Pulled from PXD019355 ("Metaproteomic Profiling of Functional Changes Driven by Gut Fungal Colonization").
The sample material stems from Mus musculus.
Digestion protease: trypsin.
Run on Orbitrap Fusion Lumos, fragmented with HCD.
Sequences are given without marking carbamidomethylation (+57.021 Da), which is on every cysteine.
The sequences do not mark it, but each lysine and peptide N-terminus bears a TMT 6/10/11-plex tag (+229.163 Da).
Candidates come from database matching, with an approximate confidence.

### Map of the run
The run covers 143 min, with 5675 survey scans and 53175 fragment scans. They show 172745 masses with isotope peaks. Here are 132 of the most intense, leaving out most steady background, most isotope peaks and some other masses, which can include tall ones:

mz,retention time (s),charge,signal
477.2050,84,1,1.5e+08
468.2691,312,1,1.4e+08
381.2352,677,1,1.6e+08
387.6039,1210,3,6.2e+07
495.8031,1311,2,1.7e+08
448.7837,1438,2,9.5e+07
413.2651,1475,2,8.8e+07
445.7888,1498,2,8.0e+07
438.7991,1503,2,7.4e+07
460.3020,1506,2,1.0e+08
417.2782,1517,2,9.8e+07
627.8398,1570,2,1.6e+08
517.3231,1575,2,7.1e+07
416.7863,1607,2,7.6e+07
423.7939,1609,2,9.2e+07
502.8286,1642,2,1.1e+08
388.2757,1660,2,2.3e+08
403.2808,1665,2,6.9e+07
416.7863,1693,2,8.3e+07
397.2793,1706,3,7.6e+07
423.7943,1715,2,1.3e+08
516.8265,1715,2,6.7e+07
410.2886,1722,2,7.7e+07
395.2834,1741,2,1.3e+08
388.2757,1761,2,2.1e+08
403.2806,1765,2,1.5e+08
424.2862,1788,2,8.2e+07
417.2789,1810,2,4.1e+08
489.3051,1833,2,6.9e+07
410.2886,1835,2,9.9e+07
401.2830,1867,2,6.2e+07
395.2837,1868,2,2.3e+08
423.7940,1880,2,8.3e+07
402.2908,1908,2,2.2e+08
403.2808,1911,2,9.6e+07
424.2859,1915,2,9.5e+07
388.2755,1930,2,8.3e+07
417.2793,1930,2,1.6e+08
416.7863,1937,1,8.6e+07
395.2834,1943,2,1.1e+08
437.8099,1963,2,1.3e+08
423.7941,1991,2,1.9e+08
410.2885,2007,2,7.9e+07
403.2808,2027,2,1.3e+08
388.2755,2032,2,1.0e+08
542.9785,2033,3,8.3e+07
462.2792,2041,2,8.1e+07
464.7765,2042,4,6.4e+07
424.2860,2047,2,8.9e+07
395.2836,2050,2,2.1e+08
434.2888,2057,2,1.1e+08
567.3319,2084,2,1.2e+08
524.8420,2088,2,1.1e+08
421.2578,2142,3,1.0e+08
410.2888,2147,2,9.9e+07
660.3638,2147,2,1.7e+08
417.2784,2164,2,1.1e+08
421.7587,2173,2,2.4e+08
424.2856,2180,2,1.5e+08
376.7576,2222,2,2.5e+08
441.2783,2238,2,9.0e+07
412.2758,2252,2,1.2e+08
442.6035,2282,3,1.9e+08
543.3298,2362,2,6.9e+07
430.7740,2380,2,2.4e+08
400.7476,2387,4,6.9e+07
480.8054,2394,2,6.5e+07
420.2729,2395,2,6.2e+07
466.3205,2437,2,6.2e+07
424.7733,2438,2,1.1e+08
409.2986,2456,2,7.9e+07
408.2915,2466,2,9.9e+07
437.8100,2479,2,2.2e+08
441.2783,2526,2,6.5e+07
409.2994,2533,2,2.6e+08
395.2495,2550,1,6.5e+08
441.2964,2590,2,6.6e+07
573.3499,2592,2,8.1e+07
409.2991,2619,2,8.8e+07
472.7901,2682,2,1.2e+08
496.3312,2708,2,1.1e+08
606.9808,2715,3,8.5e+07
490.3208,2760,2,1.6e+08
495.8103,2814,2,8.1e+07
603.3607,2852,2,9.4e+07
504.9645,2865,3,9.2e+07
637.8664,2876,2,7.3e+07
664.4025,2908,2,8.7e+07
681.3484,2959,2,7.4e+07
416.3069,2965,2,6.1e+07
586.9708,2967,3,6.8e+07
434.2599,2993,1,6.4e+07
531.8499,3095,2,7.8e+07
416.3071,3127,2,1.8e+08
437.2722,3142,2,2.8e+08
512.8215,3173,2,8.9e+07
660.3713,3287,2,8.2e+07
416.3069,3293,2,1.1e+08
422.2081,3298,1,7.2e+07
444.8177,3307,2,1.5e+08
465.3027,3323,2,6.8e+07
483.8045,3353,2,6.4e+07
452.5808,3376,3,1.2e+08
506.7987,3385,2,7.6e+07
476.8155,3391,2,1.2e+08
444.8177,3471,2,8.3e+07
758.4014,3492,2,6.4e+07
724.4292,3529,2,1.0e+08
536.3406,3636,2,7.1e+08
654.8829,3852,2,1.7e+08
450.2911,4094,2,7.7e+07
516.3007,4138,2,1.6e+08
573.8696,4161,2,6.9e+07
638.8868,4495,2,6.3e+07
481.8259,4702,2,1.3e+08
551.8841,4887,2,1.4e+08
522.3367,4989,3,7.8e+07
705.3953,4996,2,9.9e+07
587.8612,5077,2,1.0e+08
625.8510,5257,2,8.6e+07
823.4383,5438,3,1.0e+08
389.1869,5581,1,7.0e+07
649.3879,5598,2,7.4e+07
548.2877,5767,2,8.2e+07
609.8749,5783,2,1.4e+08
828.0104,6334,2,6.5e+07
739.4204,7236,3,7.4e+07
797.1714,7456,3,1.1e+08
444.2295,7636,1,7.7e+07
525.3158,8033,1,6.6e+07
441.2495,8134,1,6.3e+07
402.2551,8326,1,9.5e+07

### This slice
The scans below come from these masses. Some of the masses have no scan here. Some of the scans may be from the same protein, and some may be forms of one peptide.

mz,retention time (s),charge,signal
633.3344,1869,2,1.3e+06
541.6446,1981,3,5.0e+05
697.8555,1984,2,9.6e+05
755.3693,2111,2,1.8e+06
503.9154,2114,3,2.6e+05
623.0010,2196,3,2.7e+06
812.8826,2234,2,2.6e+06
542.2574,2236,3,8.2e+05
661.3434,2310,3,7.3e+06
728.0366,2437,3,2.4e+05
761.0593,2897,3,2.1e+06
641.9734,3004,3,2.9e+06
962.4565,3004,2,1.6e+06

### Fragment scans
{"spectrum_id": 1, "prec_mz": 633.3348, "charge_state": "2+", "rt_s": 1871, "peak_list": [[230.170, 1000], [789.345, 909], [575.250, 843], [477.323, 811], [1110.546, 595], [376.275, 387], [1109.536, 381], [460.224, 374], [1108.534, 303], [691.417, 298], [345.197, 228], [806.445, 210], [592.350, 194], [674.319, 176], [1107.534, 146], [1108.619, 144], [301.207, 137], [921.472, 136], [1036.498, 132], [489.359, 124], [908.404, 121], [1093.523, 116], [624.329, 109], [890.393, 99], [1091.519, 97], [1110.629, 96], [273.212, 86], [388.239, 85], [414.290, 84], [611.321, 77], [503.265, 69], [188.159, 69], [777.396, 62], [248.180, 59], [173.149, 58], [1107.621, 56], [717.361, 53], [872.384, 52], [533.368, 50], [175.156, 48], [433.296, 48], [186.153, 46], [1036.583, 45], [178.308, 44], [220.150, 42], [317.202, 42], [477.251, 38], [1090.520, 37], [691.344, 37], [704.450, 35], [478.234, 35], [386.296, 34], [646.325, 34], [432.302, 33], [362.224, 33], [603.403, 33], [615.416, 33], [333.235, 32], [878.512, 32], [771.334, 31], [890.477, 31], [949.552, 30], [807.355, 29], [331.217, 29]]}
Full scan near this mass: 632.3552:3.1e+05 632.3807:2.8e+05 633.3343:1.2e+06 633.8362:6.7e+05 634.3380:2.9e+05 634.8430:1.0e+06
Hits: {"DDDVDTK": "secure, 99%"}
From: Prothymosin alpha (Ptma, P26350)
Fragment assignments: 376.275 = y1, 477.323 = y2, 592.350 = y3, 691.417 = y4, 806.445 = y5, 921.472 = y6, 345.197 = b1, 460.224 = b2, 575.250 = b3, 674.319 = b4, 789.345 = b5, 890.393 = b6, 771.334 = b5-H2O, 872.384 = b6-H2O, 317.202 = a1, 646.325 = a4, 624.329 = p-H2O^2+, 230.170 = intact tag

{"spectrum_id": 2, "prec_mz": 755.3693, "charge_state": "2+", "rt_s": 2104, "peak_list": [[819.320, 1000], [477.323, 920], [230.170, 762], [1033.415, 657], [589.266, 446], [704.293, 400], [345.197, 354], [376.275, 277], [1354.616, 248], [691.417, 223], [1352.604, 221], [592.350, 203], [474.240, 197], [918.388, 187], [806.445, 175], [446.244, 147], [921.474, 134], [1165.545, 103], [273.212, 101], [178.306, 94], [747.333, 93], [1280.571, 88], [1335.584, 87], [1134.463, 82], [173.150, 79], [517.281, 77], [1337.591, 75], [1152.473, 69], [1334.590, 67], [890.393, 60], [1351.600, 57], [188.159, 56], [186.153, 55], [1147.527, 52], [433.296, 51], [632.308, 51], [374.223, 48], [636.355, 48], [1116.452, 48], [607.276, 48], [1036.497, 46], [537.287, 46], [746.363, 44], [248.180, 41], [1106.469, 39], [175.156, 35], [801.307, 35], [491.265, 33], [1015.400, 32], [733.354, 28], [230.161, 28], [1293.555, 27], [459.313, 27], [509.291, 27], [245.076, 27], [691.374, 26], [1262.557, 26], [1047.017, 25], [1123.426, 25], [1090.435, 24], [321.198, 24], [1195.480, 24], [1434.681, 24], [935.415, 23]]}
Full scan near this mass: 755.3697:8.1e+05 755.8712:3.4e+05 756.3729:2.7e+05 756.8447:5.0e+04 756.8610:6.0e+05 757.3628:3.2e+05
Against scan 1, this peptide measures about 244.07 Da heavier. The peaks in common include scan 1's b1, y1, y2, y3, y4, y5 and y6. Moved by the same mass: that scan's b2 to 704.293 (b4 here), b3 to 819.320 (b5 here), b4 to 918.388 (b6 here), b5 to 1033.415 (b7 here), b6 to 1134.463 (b8 here).
Hits: {"DEDDDVDTK": "secure, 99%"}
From: Prothymosin alpha (Ptma, P26350)
Fragment assignments: 376.275 = y1, 477.323 = y2, 592.350 = y3, 691.417 = y4, 806.445 = y5, 921.474 = y6, 1036.497 = y7, 1165.545 = y8, 345.197 = b1, 474.240 = b2, 589.266 = b3, 704.293 = b4, 819.320 = b5, 918.388 = b6, 1033.415 = b7, 1134.463 = b8, 459.313 = y2-H2O, 1147.527 = y8-H2O, 801.307 = b5-H2O, 1015.400 = b7-H2O, 1116.452 = b8-H2O, 446.244 = a2, 890.393 = a6, 1106.469 = a8, 746.363 = p-H2O^2+, 245.076 = internal ED, 230.170 = intact tag

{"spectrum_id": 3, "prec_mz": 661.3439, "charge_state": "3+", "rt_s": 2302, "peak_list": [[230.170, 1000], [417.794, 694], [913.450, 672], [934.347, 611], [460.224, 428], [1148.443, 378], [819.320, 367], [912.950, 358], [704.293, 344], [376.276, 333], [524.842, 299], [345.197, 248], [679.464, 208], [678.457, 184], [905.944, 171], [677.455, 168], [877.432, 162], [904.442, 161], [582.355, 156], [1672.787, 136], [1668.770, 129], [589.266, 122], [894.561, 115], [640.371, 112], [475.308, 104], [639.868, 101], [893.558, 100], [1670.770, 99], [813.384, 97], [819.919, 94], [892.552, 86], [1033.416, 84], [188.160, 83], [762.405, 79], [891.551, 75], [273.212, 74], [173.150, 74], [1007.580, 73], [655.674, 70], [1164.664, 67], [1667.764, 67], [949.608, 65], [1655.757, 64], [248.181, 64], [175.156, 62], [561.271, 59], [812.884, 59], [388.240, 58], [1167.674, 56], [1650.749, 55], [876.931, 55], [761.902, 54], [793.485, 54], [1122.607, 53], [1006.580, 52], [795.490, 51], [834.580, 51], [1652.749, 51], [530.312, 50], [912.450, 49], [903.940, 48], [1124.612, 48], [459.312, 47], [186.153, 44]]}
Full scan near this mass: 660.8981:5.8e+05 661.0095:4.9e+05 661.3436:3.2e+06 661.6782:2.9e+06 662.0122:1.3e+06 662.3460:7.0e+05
Compared with scan 2, this peptide measures about 472.29 Da heavier. Recurring here: scan 2's b1 and y1. Moved by the same mass: that scan's y2 to 949.608 (y4 here).
Hits: {"DDEDDDVDTKK": "secure, 99%"}
From: Prothymosin alpha (Ptma, P26350)
Fragment assignments: 376.276 = y1, 834.580 = y3, 417.794 = y3^2+, 949.608 = y4, 475.308 = y4^2+, 524.842 = y5^2+, 582.355 = y6^2+, 639.868 = y7^2+, 761.902 = y9^2+, 345.197 = b1, 460.224 = b2, 589.266 = b3, 704.293 = b4, 819.320 = b5, 934.347 = b6, 1033.416 = b7, 1148.443 = b8, 561.271 = a3, 655.674 = p-NH3^3+, 459.312 = internal TK, 230.170 = intact tag, 640.371 = y7^2+ isotope, 762.405 = y9^2+ isotope

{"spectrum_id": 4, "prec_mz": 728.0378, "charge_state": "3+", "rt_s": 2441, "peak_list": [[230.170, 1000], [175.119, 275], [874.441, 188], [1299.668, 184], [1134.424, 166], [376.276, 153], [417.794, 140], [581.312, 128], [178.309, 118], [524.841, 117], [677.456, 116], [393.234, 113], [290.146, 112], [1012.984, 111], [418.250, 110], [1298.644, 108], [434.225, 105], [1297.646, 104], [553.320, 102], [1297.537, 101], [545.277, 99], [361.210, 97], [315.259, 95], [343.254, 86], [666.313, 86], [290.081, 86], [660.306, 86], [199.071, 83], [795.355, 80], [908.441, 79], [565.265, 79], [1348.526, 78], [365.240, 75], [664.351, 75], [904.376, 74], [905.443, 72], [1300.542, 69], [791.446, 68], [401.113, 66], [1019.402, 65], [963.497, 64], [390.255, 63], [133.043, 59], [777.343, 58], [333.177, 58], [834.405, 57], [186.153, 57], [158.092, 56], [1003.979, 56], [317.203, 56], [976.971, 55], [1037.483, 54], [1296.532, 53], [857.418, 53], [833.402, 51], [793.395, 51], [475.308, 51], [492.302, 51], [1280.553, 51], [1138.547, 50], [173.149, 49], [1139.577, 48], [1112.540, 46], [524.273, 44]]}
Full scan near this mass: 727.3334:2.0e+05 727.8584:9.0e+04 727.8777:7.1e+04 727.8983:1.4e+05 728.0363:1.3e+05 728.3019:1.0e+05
Relative to scan 3, this peptide measures about 200.08 Da heavier. The peaks in common include scan 3's y1, y3^2+, y4^2+ and y5^2+. Moved by the same mass: scan 3's b1 to 545.277 (b3 here), b2 to 660.306 (b4 here), b4 to 904.376 (b6 here), b5 to 1019.402 (b7 here), b6 to 1134.424 (b8 here).
Hits: {"AEDDEDDDVDTKK": "secure, 99%"}
From: Prothymosin alpha (Ptma, P26350)
Fragment assignments: 376.276 = y1, 417.794 = y3^2+, 475.308 = y4^2+, 524.841 = y5^2+, 545.277 = b3, 660.306 = b4, 904.376 = b6, 1019.402 = b7, 1134.424 = b8, 1348.526 = b10, 230.170 = intact tag

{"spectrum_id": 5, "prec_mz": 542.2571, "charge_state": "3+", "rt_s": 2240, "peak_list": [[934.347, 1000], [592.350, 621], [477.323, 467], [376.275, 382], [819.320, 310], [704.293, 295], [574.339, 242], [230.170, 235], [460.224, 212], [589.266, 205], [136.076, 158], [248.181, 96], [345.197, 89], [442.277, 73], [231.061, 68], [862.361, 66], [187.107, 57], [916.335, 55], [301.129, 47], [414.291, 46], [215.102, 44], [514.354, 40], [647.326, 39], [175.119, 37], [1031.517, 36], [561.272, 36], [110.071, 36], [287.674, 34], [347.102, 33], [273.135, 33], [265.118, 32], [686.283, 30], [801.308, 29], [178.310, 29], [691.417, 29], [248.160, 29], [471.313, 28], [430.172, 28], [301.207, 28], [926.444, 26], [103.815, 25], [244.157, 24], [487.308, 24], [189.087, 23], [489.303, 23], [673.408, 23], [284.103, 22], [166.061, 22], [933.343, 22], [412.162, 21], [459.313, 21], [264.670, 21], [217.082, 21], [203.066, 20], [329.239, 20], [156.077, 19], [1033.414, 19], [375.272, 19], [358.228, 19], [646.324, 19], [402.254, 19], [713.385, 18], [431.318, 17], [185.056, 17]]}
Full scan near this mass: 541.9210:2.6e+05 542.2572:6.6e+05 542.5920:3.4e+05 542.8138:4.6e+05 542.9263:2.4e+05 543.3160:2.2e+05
Relative to scan 2, this peptide measures about 115.03 Da heavier. The peaks in common include that scan's b1, y1, y2, y3 and y4. Shifted by that mass: that scan's b2 to 589.266 (b3 here), b3 to 704.293 (b4 here), b4 to 819.320 (b5 here), b5 to 934.347 (b6 here), b6 to 1033.414 (b7 here).
Hits: {"DDEDDDVDTK": "secure, 99%"}
From: Prothymosin alpha (Ptma, P26350)
Fragment assignments: 376.275 = y1, 477.323 = y2, 592.350 = y3, 691.417 = y4, 345.197 = b1, 460.224 = b2, 589.266 = b3, 704.293 = b4, 819.320 = b5, 934.347 = b6, 1033.414 = b7, 459.313 = y2-H2O, 574.339 = y3-H2O, 287.674 = y3-H2O^2+, 673.408 = y4-H2O, 686.283 = b4-H2O, 801.308 = b5-H2O, 916.335 = b6-H2O, 561.272 = a3, 187.107 = internal DV-CO, 189.087 = internal DT-CO, 203.066 = internal DD-CO, 215.102 = internal DV, 217.082 = internal DT, 231.061 = internal DD, 230.170 = intact tag

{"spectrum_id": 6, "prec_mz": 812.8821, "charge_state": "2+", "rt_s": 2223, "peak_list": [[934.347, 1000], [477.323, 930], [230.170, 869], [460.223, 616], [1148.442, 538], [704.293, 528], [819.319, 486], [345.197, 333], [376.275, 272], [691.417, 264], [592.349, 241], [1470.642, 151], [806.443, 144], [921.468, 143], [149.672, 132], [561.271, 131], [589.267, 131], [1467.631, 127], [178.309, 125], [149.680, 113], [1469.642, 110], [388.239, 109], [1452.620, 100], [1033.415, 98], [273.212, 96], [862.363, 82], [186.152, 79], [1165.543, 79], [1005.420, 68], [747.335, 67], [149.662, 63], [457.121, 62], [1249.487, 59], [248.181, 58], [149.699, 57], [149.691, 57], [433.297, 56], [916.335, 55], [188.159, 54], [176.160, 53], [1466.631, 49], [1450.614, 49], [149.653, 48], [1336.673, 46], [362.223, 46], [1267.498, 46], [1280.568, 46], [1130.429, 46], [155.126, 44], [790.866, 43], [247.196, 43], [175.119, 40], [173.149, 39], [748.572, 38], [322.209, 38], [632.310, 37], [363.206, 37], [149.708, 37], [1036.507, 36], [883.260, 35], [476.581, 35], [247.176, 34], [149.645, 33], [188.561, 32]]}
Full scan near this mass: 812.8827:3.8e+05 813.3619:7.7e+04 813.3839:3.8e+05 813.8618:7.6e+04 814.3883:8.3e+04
The same neutral mass as scan 5, at another charge and at about the same time. Recurring here: scan 5's b4, b5, b6, b7, y1, y2, y3 and y4.
Hits: {"DDEDDDVDTK": "secure, 99%"}
From: Prothymosin alpha (Ptma, P26350)
Fragment assignments: 376.275 = y1, 477.323 = y2, 592.349 = y3, 691.417 = y4, 806.443 = y5, 921.468 = y6, 1036.507 = y7, 1165.543 = y8, 1280.568 = y9, 345.197 = b1, 460.223 = b2, 589.267 = b3, 704.293 = b4, 819.319 = b5, 934.347 = b6, 1033.415 = b7, 1148.442 = b8, 1249.487 = b9, 916.335 = b6-H2O, 1130.429 = b8-H2O, 561.271 = a3, 1005.420 = a7, 230.170 = intact tag

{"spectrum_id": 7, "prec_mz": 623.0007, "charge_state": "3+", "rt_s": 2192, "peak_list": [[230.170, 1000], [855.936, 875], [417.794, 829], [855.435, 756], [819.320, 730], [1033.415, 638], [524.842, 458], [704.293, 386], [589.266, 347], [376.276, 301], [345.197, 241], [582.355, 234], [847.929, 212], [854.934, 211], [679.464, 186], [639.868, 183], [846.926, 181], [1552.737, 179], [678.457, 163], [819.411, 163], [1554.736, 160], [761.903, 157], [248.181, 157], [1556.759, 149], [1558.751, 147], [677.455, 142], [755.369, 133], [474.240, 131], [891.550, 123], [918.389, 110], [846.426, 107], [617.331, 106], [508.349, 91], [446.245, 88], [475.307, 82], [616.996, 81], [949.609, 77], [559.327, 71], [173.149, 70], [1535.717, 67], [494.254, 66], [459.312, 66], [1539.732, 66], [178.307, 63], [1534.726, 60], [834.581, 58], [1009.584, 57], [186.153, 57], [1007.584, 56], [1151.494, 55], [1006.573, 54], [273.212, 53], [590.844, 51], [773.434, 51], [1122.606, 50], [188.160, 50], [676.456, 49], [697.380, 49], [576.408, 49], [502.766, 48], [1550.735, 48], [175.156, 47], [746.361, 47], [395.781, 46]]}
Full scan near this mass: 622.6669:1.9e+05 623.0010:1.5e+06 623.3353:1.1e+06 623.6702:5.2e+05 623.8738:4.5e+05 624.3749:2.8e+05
Relative to scan 3, the neutral mass is about 115.03 Da lighter. The peaks in common include scan 3's y3, y3^2+, y4, y4^2+, y5^2+, y6^2+, y7^2+ and y9^2+. Moved by the same mass: scan 3's b3 to 474.240 (b2 here), b4 to 589.266 (b3 here), b5 to 704.293 (b4 here), b6 to 819.320 (b5 here), b7 to 918.389 (b6 here).
Hits: {"DEDDDVDTKK": "secure, 99%"}
From: Prothymosin alpha (Ptma, P26350)
Fragment assignments: 376.276 = y1, 834.581 = y3, 417.794 = y3^2+, 949.609 = y4, 475.307 = y4^2+, 524.842 = y5^2+, 582.355 = y6^2+, 639.868 = y7^2+, 697.380 = y8^2+, 761.903 = y9^2+, 345.197 = b1, 474.240 = b2, 589.266 = b3, 704.293 = b4, 819.320 = b5, 918.389 = b6, 1033.415 = b7, 746.361 = b9^2+, 446.245 = a2, 616.996 = p-H2O^3+, 617.331 = p-NH3^3+, 459.312 = internal TK, 230.170 = intact tag

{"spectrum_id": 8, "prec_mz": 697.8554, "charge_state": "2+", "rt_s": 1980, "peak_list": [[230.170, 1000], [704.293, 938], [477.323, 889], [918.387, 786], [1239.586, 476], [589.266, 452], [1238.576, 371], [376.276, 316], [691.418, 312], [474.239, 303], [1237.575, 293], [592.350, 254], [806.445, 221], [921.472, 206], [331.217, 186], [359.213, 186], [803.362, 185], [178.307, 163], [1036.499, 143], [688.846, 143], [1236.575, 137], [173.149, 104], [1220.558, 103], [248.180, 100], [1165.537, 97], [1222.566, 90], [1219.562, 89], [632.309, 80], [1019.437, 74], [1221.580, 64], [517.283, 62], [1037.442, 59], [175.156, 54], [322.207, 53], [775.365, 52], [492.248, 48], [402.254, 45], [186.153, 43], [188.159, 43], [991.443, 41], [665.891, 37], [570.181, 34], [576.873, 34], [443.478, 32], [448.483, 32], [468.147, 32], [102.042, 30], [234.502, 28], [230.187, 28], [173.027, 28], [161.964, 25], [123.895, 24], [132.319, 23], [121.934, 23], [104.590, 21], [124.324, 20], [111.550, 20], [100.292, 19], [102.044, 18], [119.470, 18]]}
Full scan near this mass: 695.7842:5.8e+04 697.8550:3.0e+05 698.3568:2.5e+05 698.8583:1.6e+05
Relative to scan 2, this peptide measures about 115.03 Da lighter. Shared peaks include scan 2's y1, y2, y3, y4, y5, y6 and y7. Moved by the same mass: that scan's b2 to 359.213 (b1 here), b3 to 474.239 (b2 here), b4 to 589.266 (b3 here), b5 to 704.293 (b4 here), b6 to 803.362 (b5 here).
Hits: {"EDDDVDTK": "secure, 99%"}
From: Prothymosin alpha (Ptma, P26350)
Fragment assignments: 376.276 = y1, 477.323 = y2, 592.350 = y3, 691.418 = y4, 806.445 = y5, 921.472 = y6, 1036.499 = y7, 359.213 = b1, 474.239 = b2, 589.266 = b3, 704.293 = b4, 803.362 = b5, 918.387 = b6, 1019.437 = b7, 331.217 = a1, 775.365 = a5, 991.443 = a7, 688.846 = p-H2O^2+, 230.170 = intact tag

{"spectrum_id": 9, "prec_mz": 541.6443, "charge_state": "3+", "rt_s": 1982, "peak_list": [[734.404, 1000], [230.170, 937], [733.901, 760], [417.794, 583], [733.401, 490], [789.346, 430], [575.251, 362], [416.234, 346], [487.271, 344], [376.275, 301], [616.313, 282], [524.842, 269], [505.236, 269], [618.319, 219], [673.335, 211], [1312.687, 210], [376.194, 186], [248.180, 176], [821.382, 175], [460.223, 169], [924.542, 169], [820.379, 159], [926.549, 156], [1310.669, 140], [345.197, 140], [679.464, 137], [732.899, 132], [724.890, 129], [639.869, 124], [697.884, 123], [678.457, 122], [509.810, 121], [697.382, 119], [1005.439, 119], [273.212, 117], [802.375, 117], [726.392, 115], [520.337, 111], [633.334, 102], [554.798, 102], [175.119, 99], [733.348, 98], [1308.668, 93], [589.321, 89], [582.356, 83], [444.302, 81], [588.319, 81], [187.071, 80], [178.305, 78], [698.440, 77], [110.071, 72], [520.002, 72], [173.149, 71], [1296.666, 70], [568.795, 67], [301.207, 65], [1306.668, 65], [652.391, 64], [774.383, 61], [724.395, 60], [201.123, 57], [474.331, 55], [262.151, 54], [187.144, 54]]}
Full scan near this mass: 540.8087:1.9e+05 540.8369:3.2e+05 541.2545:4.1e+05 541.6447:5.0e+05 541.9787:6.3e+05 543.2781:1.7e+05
Compared with scan 7, this peptide measures about 244.07 Da lighter. The peaks in common include that scan's b1, y1, y3^2+, y5^2+, y6^2+ and y7^2+. Shifted by that mass: scan 7's b4 to 460.223 (b2 here), b5 to 575.251 (b3 here), b7 to 789.346 (b5 here).
Hits: {"DDDVDTKK": "secure, 98%"}
From: Prothymosin alpha (Ptma, P26350)
Fragment assignments: 376.275 = y1, 417.794 = y3^2+, 524.842 = y5^2+, 582.356 = y6^2+, 639.869 = y7^2+, 345.197 = b1, 460.223 = b2, 575.251 = b3, 789.346 = b5, 230.170 = intact tag

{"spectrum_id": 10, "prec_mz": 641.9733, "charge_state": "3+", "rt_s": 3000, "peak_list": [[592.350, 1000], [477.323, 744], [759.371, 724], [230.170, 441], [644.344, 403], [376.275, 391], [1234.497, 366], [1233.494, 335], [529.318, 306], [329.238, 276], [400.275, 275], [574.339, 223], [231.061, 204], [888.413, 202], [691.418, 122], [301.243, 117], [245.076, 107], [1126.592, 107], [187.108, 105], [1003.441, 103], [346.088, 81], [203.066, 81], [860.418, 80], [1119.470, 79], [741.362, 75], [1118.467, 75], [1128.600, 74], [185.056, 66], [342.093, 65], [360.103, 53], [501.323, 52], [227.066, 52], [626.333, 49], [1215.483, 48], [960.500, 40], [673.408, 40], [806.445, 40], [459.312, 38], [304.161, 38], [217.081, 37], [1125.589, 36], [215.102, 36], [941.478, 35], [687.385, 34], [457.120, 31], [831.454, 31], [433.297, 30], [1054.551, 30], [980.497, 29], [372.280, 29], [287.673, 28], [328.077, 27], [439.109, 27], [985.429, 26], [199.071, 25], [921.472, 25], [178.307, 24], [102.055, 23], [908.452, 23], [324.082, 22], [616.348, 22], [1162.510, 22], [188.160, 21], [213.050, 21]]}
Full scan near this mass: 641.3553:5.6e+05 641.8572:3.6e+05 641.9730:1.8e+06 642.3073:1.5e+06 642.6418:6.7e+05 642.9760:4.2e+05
Against scan 6, this peptide measures about 299.15 Da heavier. Recurring here: that scan's y1, y2, y3, y4, y5 and y6. Shifted by that mass: that scan's b1 to 644.344 (b4 here), b2 to 759.371 (b5 here), b3 to 888.413 (b6 here), b4 to 1003.441 (b7 here), b5 to 1118.467 (b8 here).
Hits: {"VAEDDEDDDVDTK": "secure, 99%"}
From: Prothymosin alpha (Ptma, P26350)
Fragment assignments: 376.275 = y1, 477.323 = y2, 592.350 = y3, 691.418 = y4, 806.445 = y5, 921.472 = y6, 329.238 = b1, 400.275 = b2, 529.318 = b3, 644.344 = b4, 759.371 = b5, 888.413 = b6, 1003.441 = b7, 1118.467 = b8, 1233.494 = b9, 459.312 = y2-H2O, 574.339 = y3-H2O, 287.673 = y3-H2O^2+, 673.408 = y4-H2O, 626.333 = b4-H2O, 741.362 = b5-H2O, 985.429 = b7-H2O, 1215.483 = b9-H2O, 301.243 = a1, 372.280 = a2, 501.323 = a3, 616.348 = a4, 860.418 = a6, 187.108 = internal DV-CO, 199.071 = internal DT-H2O, 203.066 = internal DD-CO, 215.102 = internal DV, 217.081 = internal DT, 227.066 = internal ED-H2O, 231.061 = internal DD, 245.076 = internal ED, 342.093 = internal EDD-H2O, 346.088 = internal DDD, 360.103 = internal EDD, 102.055 = imm. E, 230.170 = intact tag, 1119.470 = b8 isotope, 1234.497 = b9 isotope

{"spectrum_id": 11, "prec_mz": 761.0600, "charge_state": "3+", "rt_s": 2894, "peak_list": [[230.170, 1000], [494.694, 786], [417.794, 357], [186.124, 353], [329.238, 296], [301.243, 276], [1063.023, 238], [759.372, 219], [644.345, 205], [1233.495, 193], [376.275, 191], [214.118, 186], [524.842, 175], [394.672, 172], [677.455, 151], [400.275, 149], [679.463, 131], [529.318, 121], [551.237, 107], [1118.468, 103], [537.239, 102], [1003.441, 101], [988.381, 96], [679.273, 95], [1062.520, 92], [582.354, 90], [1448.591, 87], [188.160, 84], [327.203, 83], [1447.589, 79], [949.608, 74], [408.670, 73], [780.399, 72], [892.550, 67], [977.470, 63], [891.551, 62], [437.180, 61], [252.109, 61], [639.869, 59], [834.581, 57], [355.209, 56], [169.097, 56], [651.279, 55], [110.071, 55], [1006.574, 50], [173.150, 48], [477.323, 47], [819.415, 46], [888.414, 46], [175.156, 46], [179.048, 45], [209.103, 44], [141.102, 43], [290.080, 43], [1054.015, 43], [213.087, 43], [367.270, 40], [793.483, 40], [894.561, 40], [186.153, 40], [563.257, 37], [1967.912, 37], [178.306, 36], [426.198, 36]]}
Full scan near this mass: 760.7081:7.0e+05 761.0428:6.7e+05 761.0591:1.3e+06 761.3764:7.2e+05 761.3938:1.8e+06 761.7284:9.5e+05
Against scan 4, the neutral mass is about 99.07 Da heavier. Shared peaks include scan 4's y1, y3^2+ and y5^2+. Moved by the same mass: scan 4's b3 to 644.345 (b4 here), b4 to 759.372 (b5 here), b6 to 1003.441 (b7 here), b7 to 1118.468 (b8 here), b8 to 1233.495 (b9 here).
Hits: {"VAEDDEDDDVDTKK": "secure, 99%"}
From: Prothymosin alpha (Ptma, P26350)
Fragment assignments: 376.275 = y1, 367.270 = y2^2+, 834.581 = y3, 417.794 = y3^2+, 949.608 = y4, 524.842 = y5^2+, 582.354 = y6^2+, 639.869 = y7^2+, 819.415 = y10^2+, 329.238 = b1, 400.275 = b2, 529.318 = b3, 644.345 = b4, 759.372 = b5, 888.414 = b6, 1003.441 = b7, 1118.468 = b8, 1233.495 = b9, 1447.589 = b11, 301.243 = a1, 230.170 = intact tag, 1448.591 = b11 isotope

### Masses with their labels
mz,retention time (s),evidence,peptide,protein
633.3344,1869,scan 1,DDDVDTK,Ptma
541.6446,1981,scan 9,DDDVDTKK,Ptma
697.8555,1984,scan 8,EDDDVDTK,Ptma
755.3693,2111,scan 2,DEDDDVDTK,Ptma
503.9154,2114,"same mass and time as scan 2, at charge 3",DEDDDVDTK,Ptma
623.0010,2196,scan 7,DEDDDVDTKK,Ptma
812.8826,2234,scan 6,DDEDDDVDTK,Ptma
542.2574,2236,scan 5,DDEDDDVDTK,Ptma
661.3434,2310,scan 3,DDEDDDVDTKK,Ptma
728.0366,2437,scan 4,AEDDEDDDVDTKK,Ptma
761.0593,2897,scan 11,VAEDDEDDDVDTKK,Ptma
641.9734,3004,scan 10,VAEDDEDDDVDTK,Ptma
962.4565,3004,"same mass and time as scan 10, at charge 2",VAEDDEDDDVDTK,Ptma

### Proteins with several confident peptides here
- Scans 1, 2, 3, 4, 5, 6, 7, 8, 9, 10 and 11: 10 peptides of Prothymosin alpha (Ptma, P26350). These scans cover residues 91-104 of its 111 residues.